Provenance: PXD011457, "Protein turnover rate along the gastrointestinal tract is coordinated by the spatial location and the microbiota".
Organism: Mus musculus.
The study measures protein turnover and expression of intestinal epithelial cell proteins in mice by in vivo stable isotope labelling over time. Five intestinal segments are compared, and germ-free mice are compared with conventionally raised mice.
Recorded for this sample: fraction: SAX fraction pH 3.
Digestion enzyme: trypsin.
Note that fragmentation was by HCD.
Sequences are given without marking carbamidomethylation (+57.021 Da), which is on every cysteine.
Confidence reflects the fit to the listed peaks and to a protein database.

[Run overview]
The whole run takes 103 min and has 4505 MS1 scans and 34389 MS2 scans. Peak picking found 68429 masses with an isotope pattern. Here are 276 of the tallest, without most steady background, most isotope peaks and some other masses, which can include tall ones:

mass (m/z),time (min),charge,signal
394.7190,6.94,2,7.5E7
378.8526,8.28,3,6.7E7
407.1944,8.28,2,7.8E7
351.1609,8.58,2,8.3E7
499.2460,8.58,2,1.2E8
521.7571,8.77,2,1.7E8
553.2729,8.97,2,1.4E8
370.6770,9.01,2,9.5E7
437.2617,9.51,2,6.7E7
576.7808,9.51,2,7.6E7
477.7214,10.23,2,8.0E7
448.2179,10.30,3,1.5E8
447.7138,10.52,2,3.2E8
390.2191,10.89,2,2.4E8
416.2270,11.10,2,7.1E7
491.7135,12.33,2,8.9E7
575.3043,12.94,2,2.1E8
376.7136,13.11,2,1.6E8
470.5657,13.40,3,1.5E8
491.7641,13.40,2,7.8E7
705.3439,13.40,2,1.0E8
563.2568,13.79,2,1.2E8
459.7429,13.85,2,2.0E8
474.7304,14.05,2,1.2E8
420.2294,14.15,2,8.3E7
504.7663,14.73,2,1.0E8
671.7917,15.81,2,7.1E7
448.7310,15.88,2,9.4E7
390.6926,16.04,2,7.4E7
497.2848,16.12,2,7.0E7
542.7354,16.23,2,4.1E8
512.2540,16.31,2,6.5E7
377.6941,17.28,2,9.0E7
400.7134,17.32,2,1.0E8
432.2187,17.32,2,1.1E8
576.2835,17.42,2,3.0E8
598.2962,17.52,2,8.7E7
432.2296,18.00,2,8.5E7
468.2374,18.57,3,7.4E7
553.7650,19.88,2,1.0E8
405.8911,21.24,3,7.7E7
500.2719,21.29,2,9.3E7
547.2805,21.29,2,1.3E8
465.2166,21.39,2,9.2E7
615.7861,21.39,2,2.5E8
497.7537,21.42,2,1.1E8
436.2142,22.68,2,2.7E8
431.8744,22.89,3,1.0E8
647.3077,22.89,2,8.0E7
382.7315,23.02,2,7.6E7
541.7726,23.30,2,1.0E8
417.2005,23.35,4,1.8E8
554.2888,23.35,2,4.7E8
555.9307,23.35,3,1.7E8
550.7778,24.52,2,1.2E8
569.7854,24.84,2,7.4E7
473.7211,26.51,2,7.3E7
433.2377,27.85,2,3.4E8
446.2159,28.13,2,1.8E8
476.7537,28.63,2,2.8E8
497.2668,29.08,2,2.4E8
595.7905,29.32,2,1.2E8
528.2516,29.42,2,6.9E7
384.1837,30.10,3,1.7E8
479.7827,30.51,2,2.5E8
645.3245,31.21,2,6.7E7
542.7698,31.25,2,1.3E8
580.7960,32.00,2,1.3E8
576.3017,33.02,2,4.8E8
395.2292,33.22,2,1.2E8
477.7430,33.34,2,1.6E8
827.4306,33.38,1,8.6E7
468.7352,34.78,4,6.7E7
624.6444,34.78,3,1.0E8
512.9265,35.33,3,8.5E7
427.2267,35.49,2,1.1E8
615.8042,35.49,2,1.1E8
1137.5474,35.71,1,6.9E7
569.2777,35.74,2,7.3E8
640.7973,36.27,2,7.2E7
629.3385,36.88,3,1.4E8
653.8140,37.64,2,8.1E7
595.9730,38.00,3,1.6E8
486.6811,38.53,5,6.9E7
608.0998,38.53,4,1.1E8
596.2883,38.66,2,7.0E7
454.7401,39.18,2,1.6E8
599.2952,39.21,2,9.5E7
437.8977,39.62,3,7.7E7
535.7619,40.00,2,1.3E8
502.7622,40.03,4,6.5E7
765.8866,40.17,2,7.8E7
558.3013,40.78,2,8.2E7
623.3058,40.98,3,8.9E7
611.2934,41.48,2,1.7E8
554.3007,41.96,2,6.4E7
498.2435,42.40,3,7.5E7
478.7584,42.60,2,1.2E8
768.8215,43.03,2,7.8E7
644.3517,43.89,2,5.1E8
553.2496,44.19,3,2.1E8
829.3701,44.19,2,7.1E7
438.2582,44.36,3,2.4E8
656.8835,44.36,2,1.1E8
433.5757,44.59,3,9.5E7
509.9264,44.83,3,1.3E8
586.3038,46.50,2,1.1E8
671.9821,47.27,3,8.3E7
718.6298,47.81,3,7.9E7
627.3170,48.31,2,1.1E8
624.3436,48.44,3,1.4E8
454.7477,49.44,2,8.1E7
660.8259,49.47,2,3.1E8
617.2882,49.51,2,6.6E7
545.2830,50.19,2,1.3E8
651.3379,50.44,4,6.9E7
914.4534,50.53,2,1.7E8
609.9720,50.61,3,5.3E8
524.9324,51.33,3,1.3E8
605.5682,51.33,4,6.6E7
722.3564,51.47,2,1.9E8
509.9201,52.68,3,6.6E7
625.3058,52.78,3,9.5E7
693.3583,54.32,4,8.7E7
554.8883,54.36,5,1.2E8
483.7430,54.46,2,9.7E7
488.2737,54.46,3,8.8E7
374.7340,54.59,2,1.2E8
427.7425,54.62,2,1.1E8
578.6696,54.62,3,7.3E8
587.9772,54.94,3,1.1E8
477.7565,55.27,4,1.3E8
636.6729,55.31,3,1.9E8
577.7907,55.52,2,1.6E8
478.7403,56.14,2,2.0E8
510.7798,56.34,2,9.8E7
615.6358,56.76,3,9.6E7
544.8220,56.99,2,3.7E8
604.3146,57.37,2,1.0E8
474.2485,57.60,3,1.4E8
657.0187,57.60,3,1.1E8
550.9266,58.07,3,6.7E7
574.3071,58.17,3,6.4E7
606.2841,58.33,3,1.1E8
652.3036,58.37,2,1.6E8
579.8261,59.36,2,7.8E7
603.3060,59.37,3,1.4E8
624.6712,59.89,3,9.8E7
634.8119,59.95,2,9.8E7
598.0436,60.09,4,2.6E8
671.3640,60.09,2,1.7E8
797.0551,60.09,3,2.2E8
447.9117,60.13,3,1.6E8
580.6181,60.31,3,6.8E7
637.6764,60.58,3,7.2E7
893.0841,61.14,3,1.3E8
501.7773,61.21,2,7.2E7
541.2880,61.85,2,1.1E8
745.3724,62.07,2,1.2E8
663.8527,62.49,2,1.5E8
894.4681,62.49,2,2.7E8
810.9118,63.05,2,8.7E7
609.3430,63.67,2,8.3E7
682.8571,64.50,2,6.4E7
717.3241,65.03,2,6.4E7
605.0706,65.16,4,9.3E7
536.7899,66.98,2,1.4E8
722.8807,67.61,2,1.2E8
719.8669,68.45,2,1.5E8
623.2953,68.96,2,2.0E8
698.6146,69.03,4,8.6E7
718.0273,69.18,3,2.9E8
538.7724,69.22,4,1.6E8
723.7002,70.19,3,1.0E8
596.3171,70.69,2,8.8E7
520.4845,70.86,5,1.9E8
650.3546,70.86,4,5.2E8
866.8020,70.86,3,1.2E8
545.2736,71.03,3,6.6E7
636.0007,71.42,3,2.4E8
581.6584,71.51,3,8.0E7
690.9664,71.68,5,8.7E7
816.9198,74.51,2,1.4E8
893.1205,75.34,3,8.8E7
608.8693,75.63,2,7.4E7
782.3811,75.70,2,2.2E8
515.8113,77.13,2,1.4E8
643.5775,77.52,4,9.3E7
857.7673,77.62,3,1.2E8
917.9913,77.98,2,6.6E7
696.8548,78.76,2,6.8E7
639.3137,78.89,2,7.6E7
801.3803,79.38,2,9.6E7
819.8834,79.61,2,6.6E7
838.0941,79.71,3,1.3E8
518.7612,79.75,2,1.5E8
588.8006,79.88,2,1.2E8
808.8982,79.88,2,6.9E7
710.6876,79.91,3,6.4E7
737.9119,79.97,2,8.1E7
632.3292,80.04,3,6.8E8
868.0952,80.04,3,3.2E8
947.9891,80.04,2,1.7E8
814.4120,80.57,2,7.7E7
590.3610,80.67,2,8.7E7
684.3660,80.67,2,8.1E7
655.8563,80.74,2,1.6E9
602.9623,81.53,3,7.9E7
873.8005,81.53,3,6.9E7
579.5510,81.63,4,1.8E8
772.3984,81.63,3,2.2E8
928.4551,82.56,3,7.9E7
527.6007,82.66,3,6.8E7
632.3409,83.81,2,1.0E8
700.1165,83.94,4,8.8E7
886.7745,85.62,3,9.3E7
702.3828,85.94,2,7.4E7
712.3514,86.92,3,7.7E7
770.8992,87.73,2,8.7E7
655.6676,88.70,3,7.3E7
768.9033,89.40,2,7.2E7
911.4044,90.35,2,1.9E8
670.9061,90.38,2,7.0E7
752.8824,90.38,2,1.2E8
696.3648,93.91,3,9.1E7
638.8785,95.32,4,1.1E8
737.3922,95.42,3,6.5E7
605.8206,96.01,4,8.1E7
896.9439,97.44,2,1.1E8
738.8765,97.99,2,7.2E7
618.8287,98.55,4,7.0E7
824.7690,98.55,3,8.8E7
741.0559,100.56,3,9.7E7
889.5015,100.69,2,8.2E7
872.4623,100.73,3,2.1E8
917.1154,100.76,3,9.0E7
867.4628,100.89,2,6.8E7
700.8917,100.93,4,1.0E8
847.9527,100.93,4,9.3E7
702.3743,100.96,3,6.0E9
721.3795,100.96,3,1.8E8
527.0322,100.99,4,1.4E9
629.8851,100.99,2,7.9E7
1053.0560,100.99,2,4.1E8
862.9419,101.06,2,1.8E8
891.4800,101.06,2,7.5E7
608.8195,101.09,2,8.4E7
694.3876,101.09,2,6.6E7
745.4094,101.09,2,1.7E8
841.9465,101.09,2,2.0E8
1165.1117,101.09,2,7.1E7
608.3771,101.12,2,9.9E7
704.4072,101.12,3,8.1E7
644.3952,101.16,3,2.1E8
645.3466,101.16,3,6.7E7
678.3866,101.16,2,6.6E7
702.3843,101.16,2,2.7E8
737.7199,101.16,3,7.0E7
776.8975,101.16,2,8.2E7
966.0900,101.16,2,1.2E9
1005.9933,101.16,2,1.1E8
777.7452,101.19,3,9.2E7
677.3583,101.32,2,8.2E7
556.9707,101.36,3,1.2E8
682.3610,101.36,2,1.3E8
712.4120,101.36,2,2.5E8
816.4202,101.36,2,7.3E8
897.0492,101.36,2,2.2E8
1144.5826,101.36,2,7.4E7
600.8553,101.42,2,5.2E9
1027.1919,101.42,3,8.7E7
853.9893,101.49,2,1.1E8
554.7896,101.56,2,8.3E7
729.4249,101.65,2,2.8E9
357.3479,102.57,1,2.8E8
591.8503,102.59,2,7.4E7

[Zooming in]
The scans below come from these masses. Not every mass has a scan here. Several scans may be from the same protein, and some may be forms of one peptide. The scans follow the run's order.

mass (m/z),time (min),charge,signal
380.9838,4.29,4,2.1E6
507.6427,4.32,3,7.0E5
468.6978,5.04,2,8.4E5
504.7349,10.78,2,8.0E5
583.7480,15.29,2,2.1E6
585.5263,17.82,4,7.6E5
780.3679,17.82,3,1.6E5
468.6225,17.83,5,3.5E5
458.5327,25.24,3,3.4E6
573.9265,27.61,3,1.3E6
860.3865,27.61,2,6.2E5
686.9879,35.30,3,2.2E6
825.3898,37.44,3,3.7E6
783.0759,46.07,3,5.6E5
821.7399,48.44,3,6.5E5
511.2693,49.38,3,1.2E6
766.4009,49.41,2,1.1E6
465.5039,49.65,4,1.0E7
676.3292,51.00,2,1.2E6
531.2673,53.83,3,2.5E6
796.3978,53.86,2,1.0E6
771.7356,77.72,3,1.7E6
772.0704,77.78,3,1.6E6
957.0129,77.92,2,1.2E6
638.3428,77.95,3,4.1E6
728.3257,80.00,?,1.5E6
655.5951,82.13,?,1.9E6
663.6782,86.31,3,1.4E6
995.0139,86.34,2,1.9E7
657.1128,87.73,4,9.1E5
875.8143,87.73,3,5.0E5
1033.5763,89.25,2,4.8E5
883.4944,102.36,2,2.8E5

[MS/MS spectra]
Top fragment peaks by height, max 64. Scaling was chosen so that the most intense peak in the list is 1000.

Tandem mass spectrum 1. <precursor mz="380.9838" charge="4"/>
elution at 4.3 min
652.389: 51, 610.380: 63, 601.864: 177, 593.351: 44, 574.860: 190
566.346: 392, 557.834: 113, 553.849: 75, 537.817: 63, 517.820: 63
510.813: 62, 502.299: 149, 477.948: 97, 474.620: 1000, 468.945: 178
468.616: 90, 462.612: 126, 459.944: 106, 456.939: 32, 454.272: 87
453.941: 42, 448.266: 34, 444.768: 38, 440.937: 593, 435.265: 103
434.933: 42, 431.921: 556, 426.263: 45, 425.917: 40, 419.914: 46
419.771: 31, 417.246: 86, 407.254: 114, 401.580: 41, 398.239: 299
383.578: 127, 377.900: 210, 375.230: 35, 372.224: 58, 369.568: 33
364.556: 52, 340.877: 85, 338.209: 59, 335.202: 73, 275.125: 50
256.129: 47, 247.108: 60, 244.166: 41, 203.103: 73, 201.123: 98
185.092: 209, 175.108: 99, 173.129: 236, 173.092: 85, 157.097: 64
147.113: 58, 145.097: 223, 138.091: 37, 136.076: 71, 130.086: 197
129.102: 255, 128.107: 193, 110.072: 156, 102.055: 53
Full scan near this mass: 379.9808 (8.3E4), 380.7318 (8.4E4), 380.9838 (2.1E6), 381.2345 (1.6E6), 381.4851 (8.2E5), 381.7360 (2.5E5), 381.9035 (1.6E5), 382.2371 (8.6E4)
Peptide candidates:
* VTTAPGRKPRGRPK, confident, 99%
Protein: High mobility group protein HMG-I/HMG-Y (Hmga1, P17095)
Peak labels: y_13(3+) = 474.620 | y_12(3+) = 440.937 | y_10-NH3(2+) = 566.346 | y_1-H2O = 129.102 | a_2 = 173.129 | internal-TA-CO = 145.097 | internal-TT-H2O = 185.092 | y_1-NH3 = 130.086 | y_10(2+) = 574.860 | y_11-NH3(2+) = 601.864 | y_10(3+) = 383.578 | y_11(3+) = 407.254 | internal-TT-CO = 175.108 | b_2 = 201.123 | internal-TA = 173.092 | internal-TT = 203.103 | y_9-NH3(2+) = 517.820 | y_11(2+) = 610.380 | y_1 = 147.113 | y_12-NH3(2+) = 652.389 | y_2 = 244.166 | y_7(2+) = 419.771

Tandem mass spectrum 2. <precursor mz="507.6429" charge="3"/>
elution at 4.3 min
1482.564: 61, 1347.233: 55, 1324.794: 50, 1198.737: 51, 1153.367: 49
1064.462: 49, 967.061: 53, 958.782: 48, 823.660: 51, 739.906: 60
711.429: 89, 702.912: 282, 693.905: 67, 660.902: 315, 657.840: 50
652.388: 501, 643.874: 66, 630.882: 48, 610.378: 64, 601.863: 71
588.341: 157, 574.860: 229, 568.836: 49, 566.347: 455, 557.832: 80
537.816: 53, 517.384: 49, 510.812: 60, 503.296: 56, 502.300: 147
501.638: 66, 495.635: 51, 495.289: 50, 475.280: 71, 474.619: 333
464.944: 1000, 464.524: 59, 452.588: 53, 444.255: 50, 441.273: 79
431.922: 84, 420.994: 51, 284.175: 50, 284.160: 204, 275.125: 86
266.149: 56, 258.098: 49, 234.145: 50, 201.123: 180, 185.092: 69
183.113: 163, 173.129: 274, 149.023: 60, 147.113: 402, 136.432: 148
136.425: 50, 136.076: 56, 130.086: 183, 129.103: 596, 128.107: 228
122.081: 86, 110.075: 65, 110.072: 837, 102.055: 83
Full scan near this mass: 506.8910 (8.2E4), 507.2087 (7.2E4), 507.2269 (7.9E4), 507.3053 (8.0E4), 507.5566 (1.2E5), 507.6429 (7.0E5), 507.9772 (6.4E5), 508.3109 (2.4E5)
The same neutral mass as scan 1, at another charge and at about the same time. Shared peaks include scan 1's b_2, y_1, y_10(2+), y_11(2+) and y_13(3+).
Peptide candidates:
* VTTAPGRKPRGRPK, fairly confident, 90%
Protein: High mobility group protein HMG-I/HMG-Y (Hmga1, P17095)
Peak labels: y_1-H2O = 129.103 | y_12-NH3(2+) = 652.388 | y_10-NH3(2+) = 566.347 | y_1 = 147.113 | y_13(3+) = 474.619 | y_12(2+) = 660.902 | y_13-NH3(2+) = 702.912 | a_2 = 173.129 | y_10(2+) = 574.860 | b_3-H2O = 284.160 | y_1-NH3 = 130.086 | b_2 = 201.123 | b_2-H2O = 183.113 | y_13(2+) = 711.429 | y_11-NH3(2+) = 601.863 | parent-H2O(3+) = 501.638 | y_11(2+) = 610.378

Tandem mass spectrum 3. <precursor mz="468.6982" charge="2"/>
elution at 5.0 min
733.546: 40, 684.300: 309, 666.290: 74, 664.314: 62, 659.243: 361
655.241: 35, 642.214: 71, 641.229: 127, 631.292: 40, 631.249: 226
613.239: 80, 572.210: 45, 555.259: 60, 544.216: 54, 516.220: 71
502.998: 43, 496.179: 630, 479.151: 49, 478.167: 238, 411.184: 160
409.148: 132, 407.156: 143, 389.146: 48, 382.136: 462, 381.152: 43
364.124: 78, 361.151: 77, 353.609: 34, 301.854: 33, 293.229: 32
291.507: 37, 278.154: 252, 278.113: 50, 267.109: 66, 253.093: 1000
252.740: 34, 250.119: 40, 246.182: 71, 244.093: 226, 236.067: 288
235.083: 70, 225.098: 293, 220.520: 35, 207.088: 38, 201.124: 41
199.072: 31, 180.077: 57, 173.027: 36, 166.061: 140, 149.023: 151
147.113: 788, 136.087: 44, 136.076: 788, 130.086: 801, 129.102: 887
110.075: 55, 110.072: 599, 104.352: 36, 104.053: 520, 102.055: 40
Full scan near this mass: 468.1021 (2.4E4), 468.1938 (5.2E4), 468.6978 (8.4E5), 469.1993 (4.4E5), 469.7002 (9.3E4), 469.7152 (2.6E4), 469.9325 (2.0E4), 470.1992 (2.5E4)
Peptide candidates:
* DHENYMK, confident, 99%
Protein: Protein-L-isoaspartate O-methyltransferase domain-containing protein 1 (Pcmtd1, P59913)
Peak labels: b_2 = 253.093 | y_1-H2O = 129.102 | y_1-NH3 = 130.086 | immonium Y = 136.076 | y_1 = 147.113 | b_4 = 496.179 | immonium H = 110.072 | immonium M = 104.053 | b_3 = 382.136 | b_5 = 659.243 | y_5 = 684.300 | a_2 = 225.098 | y_2 = 278.154 | b_4-H2O = 478.167 | internal-EN = 244.093 | a_5 = 631.249 | y_6(2+) = 411.184 | internal-ENY = 407.156 | b_5-H2O = 641.229 | b_3-H2O = 364.124 | y_5-H2O = 666.290 | b_5-NH3 = 642.214 | b_2-H2O = 235.083 | internal-HE = 267.109 | y_4 = 555.259 | internal-HENY = 544.216 | internal-NY = 278.113 | b_4-NH3 = 479.151 | internal-ENY-H2O = 389.146 | internal-HEN = 381.152 | immonium E = 102.055 | internal-NY-CO = 250.119

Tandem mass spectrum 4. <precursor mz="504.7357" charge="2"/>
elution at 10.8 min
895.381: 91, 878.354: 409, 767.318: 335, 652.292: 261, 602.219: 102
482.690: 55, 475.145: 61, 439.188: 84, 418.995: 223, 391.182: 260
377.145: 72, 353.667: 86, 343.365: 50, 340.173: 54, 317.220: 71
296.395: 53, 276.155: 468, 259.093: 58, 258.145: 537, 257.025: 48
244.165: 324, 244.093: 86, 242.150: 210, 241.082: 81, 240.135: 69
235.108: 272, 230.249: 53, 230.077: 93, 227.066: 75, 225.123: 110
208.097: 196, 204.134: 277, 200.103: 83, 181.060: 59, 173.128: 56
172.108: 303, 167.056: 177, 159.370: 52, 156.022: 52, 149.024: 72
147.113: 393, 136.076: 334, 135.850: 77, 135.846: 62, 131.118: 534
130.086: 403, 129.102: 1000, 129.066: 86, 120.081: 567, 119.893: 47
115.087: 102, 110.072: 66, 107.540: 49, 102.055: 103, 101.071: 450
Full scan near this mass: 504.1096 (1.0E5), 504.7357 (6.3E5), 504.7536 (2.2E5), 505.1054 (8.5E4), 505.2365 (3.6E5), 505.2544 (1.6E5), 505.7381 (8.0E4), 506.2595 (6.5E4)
Peptide candidates:
* IQDFNDEK, confident, 99%
Protein: Vacuolar protein sorting 13D (Vps13d, B1ART2)
Peak labels: y_1-H2O = 129.102 | immonium F = 120.081 | y_2-H2O = 258.145 | y_2 = 276.155 | immonium Q = 101.071 | y_7-NH3 = 878.354 | y_1-NH3 = 130.086 | y_1 = 147.113 | y_6 = 767.318 | y_5 = 652.292 | y_3 = 391.182 | b_2 = 242.150 | b_2-NH3 = 225.123 | immonium E = 102.055 | y_7 = 895.381 | y_7-H2O(2+) = 439.188 | internal-DFN = 377.145

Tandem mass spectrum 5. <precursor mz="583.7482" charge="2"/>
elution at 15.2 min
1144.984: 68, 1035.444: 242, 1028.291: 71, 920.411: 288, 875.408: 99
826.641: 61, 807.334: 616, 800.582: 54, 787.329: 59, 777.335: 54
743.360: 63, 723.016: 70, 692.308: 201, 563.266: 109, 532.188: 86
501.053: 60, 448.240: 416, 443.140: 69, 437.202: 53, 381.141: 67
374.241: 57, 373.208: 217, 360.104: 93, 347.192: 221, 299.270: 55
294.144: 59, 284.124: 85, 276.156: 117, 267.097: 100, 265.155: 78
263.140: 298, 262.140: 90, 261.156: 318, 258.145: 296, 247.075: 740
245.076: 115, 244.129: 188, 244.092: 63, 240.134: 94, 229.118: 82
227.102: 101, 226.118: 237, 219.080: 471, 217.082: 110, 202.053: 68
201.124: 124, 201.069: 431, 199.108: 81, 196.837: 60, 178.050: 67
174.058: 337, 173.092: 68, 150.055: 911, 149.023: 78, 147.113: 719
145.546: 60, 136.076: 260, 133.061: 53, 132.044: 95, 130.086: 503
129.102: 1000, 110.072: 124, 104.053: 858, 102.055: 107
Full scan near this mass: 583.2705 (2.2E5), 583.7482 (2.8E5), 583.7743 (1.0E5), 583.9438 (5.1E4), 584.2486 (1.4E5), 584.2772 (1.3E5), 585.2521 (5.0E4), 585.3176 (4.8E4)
Peptide candidates:
* MDIDEDTAEK, confident, 99%
Protein: 3-keto-steroid reductase/17-beta-hydroxysteroid dehydrogenase 7 (Hsd17b7, O88736)
Peak labels: y_1-H2O = 129.102 | immonium M = 104.053 | b_2 = 247.075 | y_1 = 147.113 | y_7 = 807.334 | y_1-NH3 = 130.086 | a_2 = 219.080 | y_4 = 448.240 | y_2-H2O = 258.145 | y_8 = 920.411 | y_9 = 1035.444 | y_3 = 347.192 | y_6 = 692.308 | internal-DI-CO = 201.124 | y_2 = 276.156 | internal-DE = 245.076 | internal-DT = 217.082 | y_5 = 563.266 | immonium E = 102.055 | internal-DED = 360.104 | internal-DI = 229.118 | internal-TA = 173.092

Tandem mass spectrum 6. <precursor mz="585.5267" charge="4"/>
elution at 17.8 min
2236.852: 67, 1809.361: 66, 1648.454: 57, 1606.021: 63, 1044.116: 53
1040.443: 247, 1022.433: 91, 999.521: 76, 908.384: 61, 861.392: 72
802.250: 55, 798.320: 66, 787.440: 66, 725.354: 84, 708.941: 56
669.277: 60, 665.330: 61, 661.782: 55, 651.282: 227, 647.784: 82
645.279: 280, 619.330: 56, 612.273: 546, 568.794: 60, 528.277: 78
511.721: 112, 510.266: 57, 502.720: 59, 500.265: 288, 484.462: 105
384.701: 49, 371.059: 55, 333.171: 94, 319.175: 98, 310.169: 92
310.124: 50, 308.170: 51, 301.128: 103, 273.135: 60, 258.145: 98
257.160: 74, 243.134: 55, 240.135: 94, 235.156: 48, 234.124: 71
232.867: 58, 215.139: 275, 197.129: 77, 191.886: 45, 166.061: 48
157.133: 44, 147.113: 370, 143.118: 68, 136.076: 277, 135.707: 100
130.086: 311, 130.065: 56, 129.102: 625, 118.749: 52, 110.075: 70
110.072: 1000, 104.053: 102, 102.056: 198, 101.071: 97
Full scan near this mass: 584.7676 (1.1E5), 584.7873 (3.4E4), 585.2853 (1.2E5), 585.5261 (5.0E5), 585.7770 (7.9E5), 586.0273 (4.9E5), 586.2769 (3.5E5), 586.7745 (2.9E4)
Peptide candidates:
* ELERHMEDYHPDRQDIQK, confident, 99%
Protein: Rho guanine nucleotide exchange factor 7 (Arhgef7, Q9ES28)
Peak labels: immonium H = 110.072 | y_1-H2O = 129.102 | internal-PDRQD = 612.273 | y_1 = 147.113 | y_1-NH3 = 130.086 | y_8(2+) = 500.265 | immonium Y = 136.076 | a_2 = 215.139 | b_8 = 1040.443 | b_15(3+) = 651.282 | a_1 = 102.056 | b_8-H2O(2+) = 511.721 | internal-YH = 301.128 | immonium M = 104.053 | y_2-NH3 = 258.145 | immonium Q = 101.071 | b_5(2+) = 333.171 | b_8-H2O = 1022.433 | internal-PDRQDI = 725.354 | b_4 = 528.277 | y_8 = 999.521 | y_2-H2O = 257.160 | y_6 = 787.440 | b_5 = 665.330 | b_7-NH3 = 908.384 | internal-YH-CO = 273.135 | y_9(2+) = 568.794 | b_4-H2O = 510.266 | b_10-H2O(2+) = 661.782 | b_2 = 243.134

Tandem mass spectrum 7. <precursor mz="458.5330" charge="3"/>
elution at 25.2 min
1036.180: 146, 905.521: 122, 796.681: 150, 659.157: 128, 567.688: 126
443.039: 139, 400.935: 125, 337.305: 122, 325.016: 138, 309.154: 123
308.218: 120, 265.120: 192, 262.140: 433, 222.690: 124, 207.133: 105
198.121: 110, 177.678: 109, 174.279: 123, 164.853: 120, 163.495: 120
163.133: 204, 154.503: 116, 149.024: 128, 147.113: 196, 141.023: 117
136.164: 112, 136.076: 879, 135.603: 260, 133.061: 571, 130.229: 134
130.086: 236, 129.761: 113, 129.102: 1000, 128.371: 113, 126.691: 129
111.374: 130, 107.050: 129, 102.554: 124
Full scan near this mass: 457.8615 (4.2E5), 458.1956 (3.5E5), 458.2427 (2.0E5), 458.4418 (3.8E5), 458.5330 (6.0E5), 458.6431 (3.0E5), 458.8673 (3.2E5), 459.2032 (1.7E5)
Peptide candidates: unassigned

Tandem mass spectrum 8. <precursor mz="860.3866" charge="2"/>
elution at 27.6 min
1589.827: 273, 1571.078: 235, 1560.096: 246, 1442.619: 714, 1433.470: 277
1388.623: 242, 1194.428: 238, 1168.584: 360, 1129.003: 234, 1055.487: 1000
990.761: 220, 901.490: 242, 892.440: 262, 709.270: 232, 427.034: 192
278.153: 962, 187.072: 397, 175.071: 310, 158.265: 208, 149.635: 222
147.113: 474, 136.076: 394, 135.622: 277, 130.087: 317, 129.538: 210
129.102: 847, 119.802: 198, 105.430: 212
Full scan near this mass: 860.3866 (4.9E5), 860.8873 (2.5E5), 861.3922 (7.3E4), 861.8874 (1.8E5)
Peptide candidates:
* DSEGYIYARGSQDMK, fairly confident, 90%
Protein: Aminoacylase-1 (Acy1, Q99JW2)
Peak labels: b_9 = 1055.487 | y_2 = 278.153 | y_1-H2O = 129.102 | b_13 = 1442.619 | y_1 = 147.113 | internal-EG = 187.072 | immonium Y = 136.076 | y_10 = 1168.584 | y_1-NH3 = 130.087 | a_2 = 175.071 | y_8 = 892.440

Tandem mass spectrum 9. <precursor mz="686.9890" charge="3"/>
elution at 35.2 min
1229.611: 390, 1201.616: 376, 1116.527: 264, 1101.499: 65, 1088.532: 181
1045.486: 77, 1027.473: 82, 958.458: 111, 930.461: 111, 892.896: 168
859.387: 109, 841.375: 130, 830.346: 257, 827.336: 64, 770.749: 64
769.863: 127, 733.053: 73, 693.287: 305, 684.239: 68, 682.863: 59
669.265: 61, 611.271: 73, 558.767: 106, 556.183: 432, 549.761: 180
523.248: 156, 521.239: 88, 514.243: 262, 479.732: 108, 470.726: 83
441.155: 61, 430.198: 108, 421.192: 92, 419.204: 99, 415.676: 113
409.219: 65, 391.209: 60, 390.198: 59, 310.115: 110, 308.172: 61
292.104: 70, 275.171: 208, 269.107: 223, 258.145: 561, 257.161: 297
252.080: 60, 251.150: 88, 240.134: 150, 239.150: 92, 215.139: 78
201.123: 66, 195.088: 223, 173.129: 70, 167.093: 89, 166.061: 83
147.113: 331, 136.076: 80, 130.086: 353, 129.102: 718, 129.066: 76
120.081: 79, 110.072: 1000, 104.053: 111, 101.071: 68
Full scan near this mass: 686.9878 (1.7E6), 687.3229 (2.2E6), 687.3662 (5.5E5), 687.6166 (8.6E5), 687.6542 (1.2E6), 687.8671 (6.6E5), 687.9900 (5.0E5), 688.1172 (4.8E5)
Peptide candidates:
* MHARDFTVSALHGDMDQK, confident, 99%
Protein: Eukaryotic initiation factor 4A-II (Eif4a2, P10630)
Peak labels: immonium H = 110.072 | y_1-H2O = 129.102 | y_2-NH3 = 258.145 | b_11 = 1229.611 | a_11 = 1201.616 | y_1-NH3 = 130.086 | y_1 = 147.113 | y_6 = 693.287 | y_2-H2O = 257.161 | b_10 = 1116.527 | b_9-H2O(2+) = 514.243 | y_7 = 830.346 | internal-HG = 195.088 | b_2 = 269.107 | y_2 = 275.171 | a_10 = 1088.532 | b_10-H2O(2+) = 549.761 | b_16(2+) = 892.896 | b_9(2+) = 523.248 | b_7-H2O = 841.375 | b_14(2+) = 769.863 | y_7(2+) = 415.676 | b_8 = 958.458 | a_8 = 930.461 | immonium M = 104.053 | internal-HGD = 310.115 | b_7 = 859.387 | b_8(2+) = 479.732 | b_7(2+) = 430.198 | b_10(2+) = 558.767 | internal-RDF = 419.204 | b_7-H2O(2+) = 421.192 | internal-HG-CO = 167.093 | internal-LH = 251.150 | y_4 = 521.239 | b_8-H2O(2+) = 470.726 | b_9-H2O = 1027.473 | immonium F = 120.081 | b_9 = 1045.486 | b_5 = 611.271 | internal-TV-CO = 173.129 | immonium Q = 101.071 | internal-TV = 201.123 | internal-SALH = 409.219 | y_10 = 1101.499 | internal-LHG = 308.172 | internal-HGDM = 441.155 | y_3 = 390.198

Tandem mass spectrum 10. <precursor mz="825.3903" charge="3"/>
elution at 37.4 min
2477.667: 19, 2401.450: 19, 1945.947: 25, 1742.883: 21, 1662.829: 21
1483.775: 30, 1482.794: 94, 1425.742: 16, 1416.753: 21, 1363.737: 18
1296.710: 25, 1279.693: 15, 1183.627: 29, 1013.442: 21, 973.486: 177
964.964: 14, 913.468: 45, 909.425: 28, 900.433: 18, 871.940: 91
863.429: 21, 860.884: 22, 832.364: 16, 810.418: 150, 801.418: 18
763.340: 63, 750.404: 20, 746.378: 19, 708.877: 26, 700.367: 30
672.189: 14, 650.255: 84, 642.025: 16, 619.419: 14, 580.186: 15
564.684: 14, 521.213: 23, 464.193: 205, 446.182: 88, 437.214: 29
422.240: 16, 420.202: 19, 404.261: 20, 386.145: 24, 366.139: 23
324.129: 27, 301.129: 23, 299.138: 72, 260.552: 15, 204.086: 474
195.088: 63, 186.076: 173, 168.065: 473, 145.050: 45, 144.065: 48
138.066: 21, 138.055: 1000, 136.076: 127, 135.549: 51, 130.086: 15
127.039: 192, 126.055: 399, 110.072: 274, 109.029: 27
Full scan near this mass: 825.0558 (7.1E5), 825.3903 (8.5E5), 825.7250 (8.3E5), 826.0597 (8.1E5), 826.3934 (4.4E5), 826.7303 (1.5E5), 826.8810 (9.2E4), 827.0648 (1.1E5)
Peptide candidates:
* YYHGELSYLN(+730.26)VTRK at M+1, fairly confident, 90%
Protein: Cathepsin D (Ctsd, P18242)
Peak labels: ox HexNAc fragment = 138.055 | ox HexNAc = 204.086 | ox HexNAc-2H2O = 168.065 | immonium H = 110.072 | b_3 = 464.193 | Y1(2+) = 973.486 | ox HexNAc-H2O = 186.076 | immonium Y = 136.076 | Y0(2+) = 871.940 | b_3-H2O = 446.182 | b_5 = 650.255 | a_2 = 299.138 | b_6 = 763.340 | internal-HG = 195.088 | ox HexNAc fragment = 144.065 | y_12-NH3(2+) = 700.367 | internal-HGEL = 437.214 | internal-HGE = 324.129 | y_12(2+) = 708.877 | Y1 = 1945.947 | internal-YH = 301.129 | b_4 = 521.213 | ox HexHexNAc = 366.139 | Y0 = 1742.883 | y_12 = 1416.753 | b_8 = 1013.442 | y_3 = 404.261 | b_7-H2O = 832.364 | y_1-NH3 = 130.086 | y_11 = 1279.693

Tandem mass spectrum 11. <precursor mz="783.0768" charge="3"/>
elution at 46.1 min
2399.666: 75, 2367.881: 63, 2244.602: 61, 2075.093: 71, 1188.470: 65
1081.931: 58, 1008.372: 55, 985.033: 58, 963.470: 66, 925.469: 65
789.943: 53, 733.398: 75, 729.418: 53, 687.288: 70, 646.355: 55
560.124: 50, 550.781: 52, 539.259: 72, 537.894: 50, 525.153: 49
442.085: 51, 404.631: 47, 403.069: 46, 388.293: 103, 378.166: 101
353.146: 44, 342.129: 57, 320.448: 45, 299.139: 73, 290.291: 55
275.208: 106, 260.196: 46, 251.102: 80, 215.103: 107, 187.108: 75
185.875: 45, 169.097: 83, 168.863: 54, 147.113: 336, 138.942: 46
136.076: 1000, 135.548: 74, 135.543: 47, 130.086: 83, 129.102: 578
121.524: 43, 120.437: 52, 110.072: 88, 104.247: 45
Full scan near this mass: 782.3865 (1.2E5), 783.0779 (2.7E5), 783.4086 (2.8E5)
Peptide candidates:
* VDYYEVLGVQRHASPEDIKK at M+1, fairly confident, 90%
Protein: DnaJ homolog subfamily B member 6 (Dnajb6, O54946)
Peak labels: immonium Y = 136.076 | y_1-H2O = 129.102 | y_1 = 147.113 | b_2 = 215.103 | y_2 = 275.208 | y_3 = 388.293 | b_3 = 378.166 | immonium H = 110.072 | y_1-NH3 = 130.086 | a_2 = 187.108 | y_17(2+) = 985.033 | internal-PED = 342.129 | y_6 = 729.418

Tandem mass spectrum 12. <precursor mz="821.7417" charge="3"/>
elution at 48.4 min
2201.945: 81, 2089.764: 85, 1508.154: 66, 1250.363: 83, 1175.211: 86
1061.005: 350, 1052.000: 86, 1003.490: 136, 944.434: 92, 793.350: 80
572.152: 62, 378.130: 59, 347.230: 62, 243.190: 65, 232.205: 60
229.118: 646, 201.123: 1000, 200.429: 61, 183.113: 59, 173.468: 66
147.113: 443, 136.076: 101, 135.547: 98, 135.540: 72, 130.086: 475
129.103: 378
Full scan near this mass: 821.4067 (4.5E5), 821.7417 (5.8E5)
Peptide candidates:
* DIIDELVTSGHKIMTTSSEEEK at M+1, tentative, 60%
Protein: Dystonin (Dst, Q91ZU6), if the peptide is right
Peak labels: a_2 = 201.123 | b_2 = 229.118 | y_1-NH3 = 130.086 | y_1 = 147.113 | y_1-H2O = 129.103 | y_19(2+) = 1061.005 | y_18(2+) = 1003.490 | y_19-H2O(2+) = 1052.000

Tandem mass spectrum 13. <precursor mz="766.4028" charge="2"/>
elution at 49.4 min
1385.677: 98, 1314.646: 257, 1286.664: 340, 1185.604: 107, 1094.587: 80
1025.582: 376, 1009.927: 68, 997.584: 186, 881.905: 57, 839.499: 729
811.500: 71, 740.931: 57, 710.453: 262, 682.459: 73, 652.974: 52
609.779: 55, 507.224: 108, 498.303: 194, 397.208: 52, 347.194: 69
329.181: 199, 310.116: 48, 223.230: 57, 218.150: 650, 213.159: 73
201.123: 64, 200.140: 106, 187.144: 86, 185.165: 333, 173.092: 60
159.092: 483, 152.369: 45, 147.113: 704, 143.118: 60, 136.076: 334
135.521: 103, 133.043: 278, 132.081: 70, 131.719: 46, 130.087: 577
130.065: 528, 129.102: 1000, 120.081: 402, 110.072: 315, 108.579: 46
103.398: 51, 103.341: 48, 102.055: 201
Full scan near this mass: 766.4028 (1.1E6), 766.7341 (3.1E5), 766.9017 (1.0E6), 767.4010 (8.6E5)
Peptide candidates:
* LVERLVEWCEAK, confident, 99%
Protein: Rap1 GTPase-GDP dissociation stimulator 1 (Rap1gds1, E9Q912)
Peak labels: y_1-H2O = 129.102 | b_7 = 839.499 | y_1 = 147.113 | y_2 = 218.150 | y_1-NH3 = 130.087 | immonium W = 159.092 | b_8 = 1025.582 | a_10 = 1286.664 | a_2 = 185.165 | immonium C(cam) = 133.043 | b_6 = 710.453 | b_10 = 1314.646 | immonium E = 102.055 | y_3-H2O = 329.181 | b_4 = 498.303 | a_8 = 997.584 | y_4 = 507.224 | b_9 = 1185.604 | y_2-H2O = 200.140 | b_11 = 1385.677 | b_2 = 213.159 | a_6 = 682.459 | a_7 = 811.500 | y_3 = 347.194 | y_2-NH3 = 201.123

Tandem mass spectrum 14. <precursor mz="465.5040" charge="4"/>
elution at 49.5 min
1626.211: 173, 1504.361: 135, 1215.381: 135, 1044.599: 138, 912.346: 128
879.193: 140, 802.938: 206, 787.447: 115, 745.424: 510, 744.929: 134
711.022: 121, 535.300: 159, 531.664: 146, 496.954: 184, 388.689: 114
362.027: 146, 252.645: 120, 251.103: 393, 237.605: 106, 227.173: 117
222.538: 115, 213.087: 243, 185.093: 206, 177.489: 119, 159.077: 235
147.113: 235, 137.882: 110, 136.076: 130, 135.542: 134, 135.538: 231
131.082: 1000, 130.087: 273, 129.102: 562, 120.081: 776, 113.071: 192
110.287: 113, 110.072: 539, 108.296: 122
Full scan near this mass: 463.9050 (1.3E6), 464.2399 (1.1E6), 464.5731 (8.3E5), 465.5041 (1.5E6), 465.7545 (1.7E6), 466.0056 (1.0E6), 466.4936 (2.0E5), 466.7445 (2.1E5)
Peptide candidates: not identified

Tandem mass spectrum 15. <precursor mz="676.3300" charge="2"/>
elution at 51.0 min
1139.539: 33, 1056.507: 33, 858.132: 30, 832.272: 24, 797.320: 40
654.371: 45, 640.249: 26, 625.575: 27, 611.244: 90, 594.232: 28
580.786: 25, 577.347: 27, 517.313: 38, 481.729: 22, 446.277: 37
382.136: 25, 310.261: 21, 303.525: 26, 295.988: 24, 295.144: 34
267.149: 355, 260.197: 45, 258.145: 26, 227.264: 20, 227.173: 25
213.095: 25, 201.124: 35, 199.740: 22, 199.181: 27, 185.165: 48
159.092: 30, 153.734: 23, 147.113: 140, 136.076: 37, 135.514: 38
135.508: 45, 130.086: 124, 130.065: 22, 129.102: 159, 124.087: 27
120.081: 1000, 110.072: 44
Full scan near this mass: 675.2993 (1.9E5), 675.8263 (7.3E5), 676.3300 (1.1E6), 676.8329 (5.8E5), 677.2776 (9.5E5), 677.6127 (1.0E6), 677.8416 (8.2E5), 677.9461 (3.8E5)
Peptide candidates: none found

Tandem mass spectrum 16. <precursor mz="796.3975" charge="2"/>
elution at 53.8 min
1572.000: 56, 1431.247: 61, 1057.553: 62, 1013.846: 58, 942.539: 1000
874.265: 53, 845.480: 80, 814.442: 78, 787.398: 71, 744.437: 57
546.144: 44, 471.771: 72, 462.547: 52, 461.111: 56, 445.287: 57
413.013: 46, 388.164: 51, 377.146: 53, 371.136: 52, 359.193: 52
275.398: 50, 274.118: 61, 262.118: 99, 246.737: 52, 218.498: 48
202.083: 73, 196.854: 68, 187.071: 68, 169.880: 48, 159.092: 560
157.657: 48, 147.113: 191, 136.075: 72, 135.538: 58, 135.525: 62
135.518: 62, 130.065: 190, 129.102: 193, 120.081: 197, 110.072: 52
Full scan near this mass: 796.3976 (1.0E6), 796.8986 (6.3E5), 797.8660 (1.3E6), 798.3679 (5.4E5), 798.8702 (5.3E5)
Peptide candidates:
* WSNFDPTGLERAAK, confident, 99%
Protein: ATPase family AAA domain-containing protein 3A (Atad3a, Q925I1)
Peak labels: y_9 = 942.539 | immonium W = 159.092 | immonium F = 120.081 | y_1-H2O = 129.102 | y_1 = 147.113 | internal-NF = 262.118 | y_8 = 845.480 | internal-SN = 202.083 | y_9(2+) = 471.771 | parent-H2O(2+) = 787.398 | y_10 = 1057.553 | b_2 = 274.118 | y_7 = 744.437 | y_4 = 445.287 | internal-NFD = 377.146 | b_3-NH3 = 371.136 | b_3 = 388.164

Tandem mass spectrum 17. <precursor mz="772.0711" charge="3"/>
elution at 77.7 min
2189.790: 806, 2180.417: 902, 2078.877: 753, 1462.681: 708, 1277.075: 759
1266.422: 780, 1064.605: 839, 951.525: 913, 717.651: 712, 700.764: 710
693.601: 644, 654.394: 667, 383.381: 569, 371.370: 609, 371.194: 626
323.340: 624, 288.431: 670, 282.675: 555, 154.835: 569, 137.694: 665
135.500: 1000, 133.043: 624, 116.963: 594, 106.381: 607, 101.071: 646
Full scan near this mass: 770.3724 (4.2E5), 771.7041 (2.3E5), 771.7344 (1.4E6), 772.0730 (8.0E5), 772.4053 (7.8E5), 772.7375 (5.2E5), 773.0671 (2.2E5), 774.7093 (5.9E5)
Peptide candidates:
* IEQLSYCQQVLFETVRTAK at M+1, tentative, 60%
Protein: Cytochrome P450 20A1 (Cyp20a1, Q8BKE6), if the peptide is right
Peak labels: y_8 = 951.525 | y_9 = 1064.605 | immonium Q = 101.071 | b_3 = 371.194 | immonium C(cam) = 133.043

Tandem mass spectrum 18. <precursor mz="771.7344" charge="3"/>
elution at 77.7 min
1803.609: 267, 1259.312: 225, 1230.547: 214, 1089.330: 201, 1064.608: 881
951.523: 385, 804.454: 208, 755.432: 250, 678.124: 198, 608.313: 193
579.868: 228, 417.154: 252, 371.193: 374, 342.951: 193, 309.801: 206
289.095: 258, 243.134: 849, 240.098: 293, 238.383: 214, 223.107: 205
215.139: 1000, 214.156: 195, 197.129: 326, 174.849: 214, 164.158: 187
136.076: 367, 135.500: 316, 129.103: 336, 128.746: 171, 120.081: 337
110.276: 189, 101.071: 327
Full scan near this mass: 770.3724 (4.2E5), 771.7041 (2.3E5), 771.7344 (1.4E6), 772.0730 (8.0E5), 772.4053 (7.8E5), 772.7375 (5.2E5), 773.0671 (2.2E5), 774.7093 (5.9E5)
Peptide candidates:
* IEQLSYCQQVLFETVRTAK, fairly confident, 90%
Protein: Cytochrome P450 20A1 (Cyp20a1, Q8BKE6)
Peak labels: a_2 = 215.139 | y_9 = 1064.608 | b_2 = 243.134 | y_8 = 951.523 | b_3 = 371.193 | immonium Y = 136.076 | immonium F = 120.081 | y_1-H2O = 129.103 | immonium Q = 101.071 | internal-CQ = 289.095 | internal-CQQ = 417.154 | y_7 = 804.454

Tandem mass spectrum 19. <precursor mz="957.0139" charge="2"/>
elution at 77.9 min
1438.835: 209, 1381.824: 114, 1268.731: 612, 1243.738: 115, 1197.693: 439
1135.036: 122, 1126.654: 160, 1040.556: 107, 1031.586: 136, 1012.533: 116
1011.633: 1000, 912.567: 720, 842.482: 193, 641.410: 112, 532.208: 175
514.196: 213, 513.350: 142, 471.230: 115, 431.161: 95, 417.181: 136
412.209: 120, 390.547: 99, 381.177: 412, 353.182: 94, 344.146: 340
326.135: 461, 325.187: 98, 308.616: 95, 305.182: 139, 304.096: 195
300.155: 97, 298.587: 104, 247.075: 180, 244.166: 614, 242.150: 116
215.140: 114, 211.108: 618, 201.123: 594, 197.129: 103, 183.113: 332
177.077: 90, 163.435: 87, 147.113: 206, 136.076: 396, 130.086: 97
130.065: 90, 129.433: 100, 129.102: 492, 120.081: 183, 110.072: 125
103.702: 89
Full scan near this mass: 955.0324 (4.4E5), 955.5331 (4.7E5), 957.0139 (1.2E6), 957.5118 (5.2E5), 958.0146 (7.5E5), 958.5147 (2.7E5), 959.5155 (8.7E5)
Peptide candidates:
* EVDMGLAADVGTLQRLPK, confident, 99%
Protein: Delta(3,5)-Delta(2,4)-dienoyl-CoA isomerase, mitochondrial (Ech1, O35459)
Peak labels: y_9 = 1011.633 | y_8 = 912.567 | b_2-H2O = 211.108 | y_2 = 244.166 | y_12 = 1268.731 | a_2 = 201.123 | y_1-H2O = 129.102 | b_3-H2O = 326.135 | y_11 = 1197.693 | b_3 = 344.146 | b_5-H2O = 514.196 | y_14 = 1438.835 | y_1 = 147.113 | internal-DMG = 304.096 | internal-DM = 247.075 | b_5 = 532.208 | y_10 = 1126.654 | y_4 = 513.350 | internal-DMGL = 417.181 | internal-LQ = 242.150 | y_13 = 1381.824 | internal-TL = 215.140 | y_5 = 641.410 | internal-TL-H2O = 197.129 | y_1-NH3 = 130.086

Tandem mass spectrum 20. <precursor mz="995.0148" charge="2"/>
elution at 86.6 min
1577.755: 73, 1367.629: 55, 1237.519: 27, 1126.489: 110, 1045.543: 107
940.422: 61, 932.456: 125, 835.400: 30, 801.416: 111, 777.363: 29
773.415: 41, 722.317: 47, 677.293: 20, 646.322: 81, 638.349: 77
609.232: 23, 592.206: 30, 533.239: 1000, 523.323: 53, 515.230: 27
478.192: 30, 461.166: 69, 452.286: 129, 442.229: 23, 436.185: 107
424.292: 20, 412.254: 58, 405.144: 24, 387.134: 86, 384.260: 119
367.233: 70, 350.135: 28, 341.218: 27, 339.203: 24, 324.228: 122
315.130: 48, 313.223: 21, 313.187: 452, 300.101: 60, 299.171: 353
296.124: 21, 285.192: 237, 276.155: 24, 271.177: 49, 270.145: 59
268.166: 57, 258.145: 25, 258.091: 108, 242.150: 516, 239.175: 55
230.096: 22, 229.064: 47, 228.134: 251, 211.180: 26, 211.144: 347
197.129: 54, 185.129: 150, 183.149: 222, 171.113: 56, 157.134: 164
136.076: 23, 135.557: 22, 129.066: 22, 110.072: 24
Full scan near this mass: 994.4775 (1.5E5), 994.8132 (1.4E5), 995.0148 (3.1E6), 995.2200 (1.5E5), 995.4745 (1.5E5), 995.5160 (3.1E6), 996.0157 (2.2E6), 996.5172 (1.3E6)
Peptide candidates:
* AIGAVPLIQGEYMIPCEK, confident, 99%
Protein: Cathepsin D (Ctsd, P18242)
Peak labels: y_4 = 533.239 | b_3 = 242.150 | b_4 = 313.187 | internal-IQG = 299.171 | internal-PL = 211.144 | internal-GAV = 228.134 | a_4 = 285.192 | internal-PL-CO = 183.149 | a_2 = 157.134 | b_2 = 185.129 | internal-PLIQ = 452.286 | internal-PLI = 324.228 | a_5 = 384.260 | y_9 = 1126.489 | internal-PC = 258.091 | y_3 = 436.185 | internal-PCE = 387.134 | y_5 = 646.322 | internal-PLIQGE = 638.349 | y_13 = 1577.755 | y_7 = 940.422 | b_5 = 412.254 | internal-AVP = 268.166 | internal-IG = 171.113 | y_11 = 1367.629 | internal-VP = 197.129 | internal-QGE = 315.130 | internal-QGEY = 478.192 | y_6 = 777.363 | internal-GEY = 350.135 | internal-IGAV = 341.218 | y_4-H2O = 515.230 | y_10-NH3 = 1237.519 | y_2-H2O = 258.145 | y_2 = 276.155 | immonium Y = 136.076 | internal-GA = 129.066 | internal-PC-CO = 230.096

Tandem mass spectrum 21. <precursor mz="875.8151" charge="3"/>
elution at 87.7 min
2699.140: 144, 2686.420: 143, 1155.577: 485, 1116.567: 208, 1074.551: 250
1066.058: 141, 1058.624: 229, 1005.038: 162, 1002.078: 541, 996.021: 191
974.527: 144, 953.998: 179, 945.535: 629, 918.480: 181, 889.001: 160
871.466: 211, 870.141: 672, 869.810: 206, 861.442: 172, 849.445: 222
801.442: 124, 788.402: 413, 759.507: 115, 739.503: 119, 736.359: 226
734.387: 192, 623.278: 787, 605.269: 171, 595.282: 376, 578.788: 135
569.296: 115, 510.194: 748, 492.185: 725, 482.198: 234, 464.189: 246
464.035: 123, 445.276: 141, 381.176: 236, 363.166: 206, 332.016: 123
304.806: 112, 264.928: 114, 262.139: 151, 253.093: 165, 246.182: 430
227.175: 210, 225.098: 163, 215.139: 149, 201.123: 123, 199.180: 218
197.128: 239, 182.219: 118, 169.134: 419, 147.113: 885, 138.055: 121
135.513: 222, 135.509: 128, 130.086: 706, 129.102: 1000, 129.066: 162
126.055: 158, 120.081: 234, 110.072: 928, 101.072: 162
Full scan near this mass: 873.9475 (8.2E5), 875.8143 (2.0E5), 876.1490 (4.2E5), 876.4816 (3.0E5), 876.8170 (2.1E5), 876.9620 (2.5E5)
Peptide candidates:
* EQDHIIIIPRGLSFSEATASTLVK, fairly confident, 90%
Protein: Gamma-adducin (Add3, Q9QYB5)
Peak labels: y_1-H2O = 129.102 | immonium H = 110.072 | y_1 = 147.113 | b_5 = 623.278 | b_4 = 510.194 | b_4-H2O = 492.185 | y_1-NH3 = 130.086 | parent-NH3(3+) = 870.141 | y_18(2+) = 945.535 | y_19(2+) = 1002.078 | y_2 = 246.182 | a_5 = 595.282 | b_20-H2O(2+) = 1074.551 | internal-TL-H2O = 197.128 | a_4 = 482.198 | immonium F = 120.081 | y_20(2+) = 1058.624 | b_6 = 736.359 | b_7 = 849.445 | internal-II-CO = 199.180 | internal-II = 227.175 | parent-H2O(3+) = 869.810 | b_18-NH3(2+) = 996.021 | b_16(2+) = 918.480 | b_17(2+) = 953.998 | b_5-H2O = 605.269 | internal-DH = 253.093 | internal-DH-CO = 225.098 | immonium Q = 101.072 | y_17(2+) = 889.001 | internal-TL = 215.139 | b_14-H2O(2+) = 801.442 | internal-LS = 201.123

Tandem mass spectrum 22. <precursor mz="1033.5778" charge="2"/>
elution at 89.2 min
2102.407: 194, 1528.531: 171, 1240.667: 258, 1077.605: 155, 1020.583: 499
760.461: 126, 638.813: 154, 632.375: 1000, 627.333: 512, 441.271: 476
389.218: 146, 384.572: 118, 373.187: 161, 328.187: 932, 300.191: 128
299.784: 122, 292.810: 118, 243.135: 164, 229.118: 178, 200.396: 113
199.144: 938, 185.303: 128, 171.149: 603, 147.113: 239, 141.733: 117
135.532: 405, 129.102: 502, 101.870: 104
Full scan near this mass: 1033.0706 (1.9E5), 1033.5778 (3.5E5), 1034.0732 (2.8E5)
Peptide candidates:
* VVELVDAVYGPYKPFQLK at M+1, confident, 99%
Protein: Conserved oligomeric Golgi complex subunit 7 (Cog7, Q3UM29)
Peak labels: y_5 = 632.375 | b_2 = 199.144 | b_3 = 328.187 | a_2 = 171.149 | y_1-H2O = 129.102 | y_8 = 1020.583 | b_4 = 441.271 | y_10 = 1240.667 | y_1 = 147.113 | internal-VE = 229.118 | internal-EL = 243.135 | internal-PFQ = 373.187 | y_9 = 1077.605 | internal-PYK = 389.218 | a_3 = 300.191 | y_6 = 760.461

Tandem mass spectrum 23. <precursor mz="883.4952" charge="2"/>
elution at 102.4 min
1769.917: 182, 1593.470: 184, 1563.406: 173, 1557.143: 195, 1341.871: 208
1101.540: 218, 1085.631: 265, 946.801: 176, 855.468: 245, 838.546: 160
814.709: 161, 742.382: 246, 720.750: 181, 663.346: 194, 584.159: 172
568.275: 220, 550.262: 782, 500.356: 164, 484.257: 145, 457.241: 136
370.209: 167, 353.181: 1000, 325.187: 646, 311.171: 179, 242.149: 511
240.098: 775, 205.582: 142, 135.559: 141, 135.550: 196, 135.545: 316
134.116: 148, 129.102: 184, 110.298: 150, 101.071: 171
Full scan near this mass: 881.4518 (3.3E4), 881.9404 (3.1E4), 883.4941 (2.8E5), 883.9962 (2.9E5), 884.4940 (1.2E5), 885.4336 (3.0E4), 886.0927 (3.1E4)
Peptide candidates:
* (-17.03)-QQIQSIQQSIERLLV, fairly confident, 90%
Protein: NHP2-like protein 1 (Snu13, Q9D0T1)
Peak labels: b_3 = 353.181 | b_5-H2O = 550.262 | b_2 = 240.098 | a_3 = 325.187 | internal-QI = 242.149 | y_9 = 1085.631 | b_5 = 568.275 | b_6-H2O = 663.346 | immonium Q = 101.071 | internal-QIQ = 370.209 | y_4 = 500.356 | internal-QIQS = 457.241

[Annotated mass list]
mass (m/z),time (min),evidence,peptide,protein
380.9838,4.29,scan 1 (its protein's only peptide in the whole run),VTTAPGRKPRGRPK,Hmga1 (rests on one peptide)
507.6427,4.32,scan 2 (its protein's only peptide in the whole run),VTTAPGRKPRGRPK,Hmga1 (rests on one peptide)
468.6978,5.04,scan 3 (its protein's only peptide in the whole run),DHENYMK,Pcmtd1 (rests on one peptide)
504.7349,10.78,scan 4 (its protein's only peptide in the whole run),IQDFNDEK,Vps13d (rests on one peptide)
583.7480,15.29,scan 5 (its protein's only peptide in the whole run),MDIDEDTAEK,Hsd17b7 (rests on one peptide)
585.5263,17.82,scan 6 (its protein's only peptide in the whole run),ELERHMEDYHPDRQDIQK,Arhgef7 (rests on one peptide)
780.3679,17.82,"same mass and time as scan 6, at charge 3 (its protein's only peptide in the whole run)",ELERHMEDYHPDRQDIQK,Arhgef7 (rests on one peptide)
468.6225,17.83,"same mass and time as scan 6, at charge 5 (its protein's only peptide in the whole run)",ELERHMEDYHPDRQDIQK,Arhgef7 (rests on one peptide)
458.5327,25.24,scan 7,not assigned,-
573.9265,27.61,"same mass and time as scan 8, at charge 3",DSEGYIYARGSQDMK,Acy1
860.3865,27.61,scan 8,DSEGYIYARGSQDMK,Acy1
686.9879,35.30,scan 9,MHARDFTVSALHGDMDQK,Eif4a2
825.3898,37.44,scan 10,YYHGELSYLN(+730.26)VTRK at M+1,Ctsd
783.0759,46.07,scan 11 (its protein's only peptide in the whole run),VDYYEVLGVQRHASPEDIKK at M+1,Dnajb6 (rests on one peptide)
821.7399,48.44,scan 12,DIIDELVTSGHKIMTTSSEEEK at M+1 (uncertain),"Dst, if the peptide is right"
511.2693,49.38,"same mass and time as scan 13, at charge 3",LVERLVEWCEAK,Rap1gds1
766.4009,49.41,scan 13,LVERLVEWCEAK,Rap1gds1
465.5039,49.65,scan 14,not assigned,-
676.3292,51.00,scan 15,not assigned,-
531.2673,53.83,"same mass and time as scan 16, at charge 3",WSNFDPTGLERAAK,Atad3a
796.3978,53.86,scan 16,WSNFDPTGLERAAK,Atad3a
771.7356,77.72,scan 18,IEQLSYCQQVLFETVRTAK,Cyp20a1
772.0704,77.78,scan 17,IEQLSYCQQVLFETVRTAK at M+1 (uncertain),"Cyp20a1, if the peptide is right"
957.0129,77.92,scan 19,EVDMGLAADVGTLQRLPK,Ech1
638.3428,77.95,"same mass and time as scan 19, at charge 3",EVDMGLAADVGTLQRLPK,Ech1
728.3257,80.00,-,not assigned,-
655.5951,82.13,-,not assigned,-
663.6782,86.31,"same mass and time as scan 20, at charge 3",AIGAVPLIQGEYMIPCEK,Ctsd
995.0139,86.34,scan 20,AIGAVPLIQGEYMIPCEK,Ctsd
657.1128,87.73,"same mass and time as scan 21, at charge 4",EQDHIIIIPRGLSFSEATASTLVK,Add3
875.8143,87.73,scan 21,EQDHIIIIPRGLSFSEATASTLVK,Add3
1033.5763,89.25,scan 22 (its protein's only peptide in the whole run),VVELVDAVYGPYKPFQLK at M+1,Cog7 (rests on one peptide)
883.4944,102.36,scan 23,(-17.03)-QQIQSIQQSIERLLV,Snu13

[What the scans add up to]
- Scans 10 and 20: 2 peptides of Cathepsin D (Ctsd, P18242). These scans cover residues 252-265 and 312-329 of its 410 residues.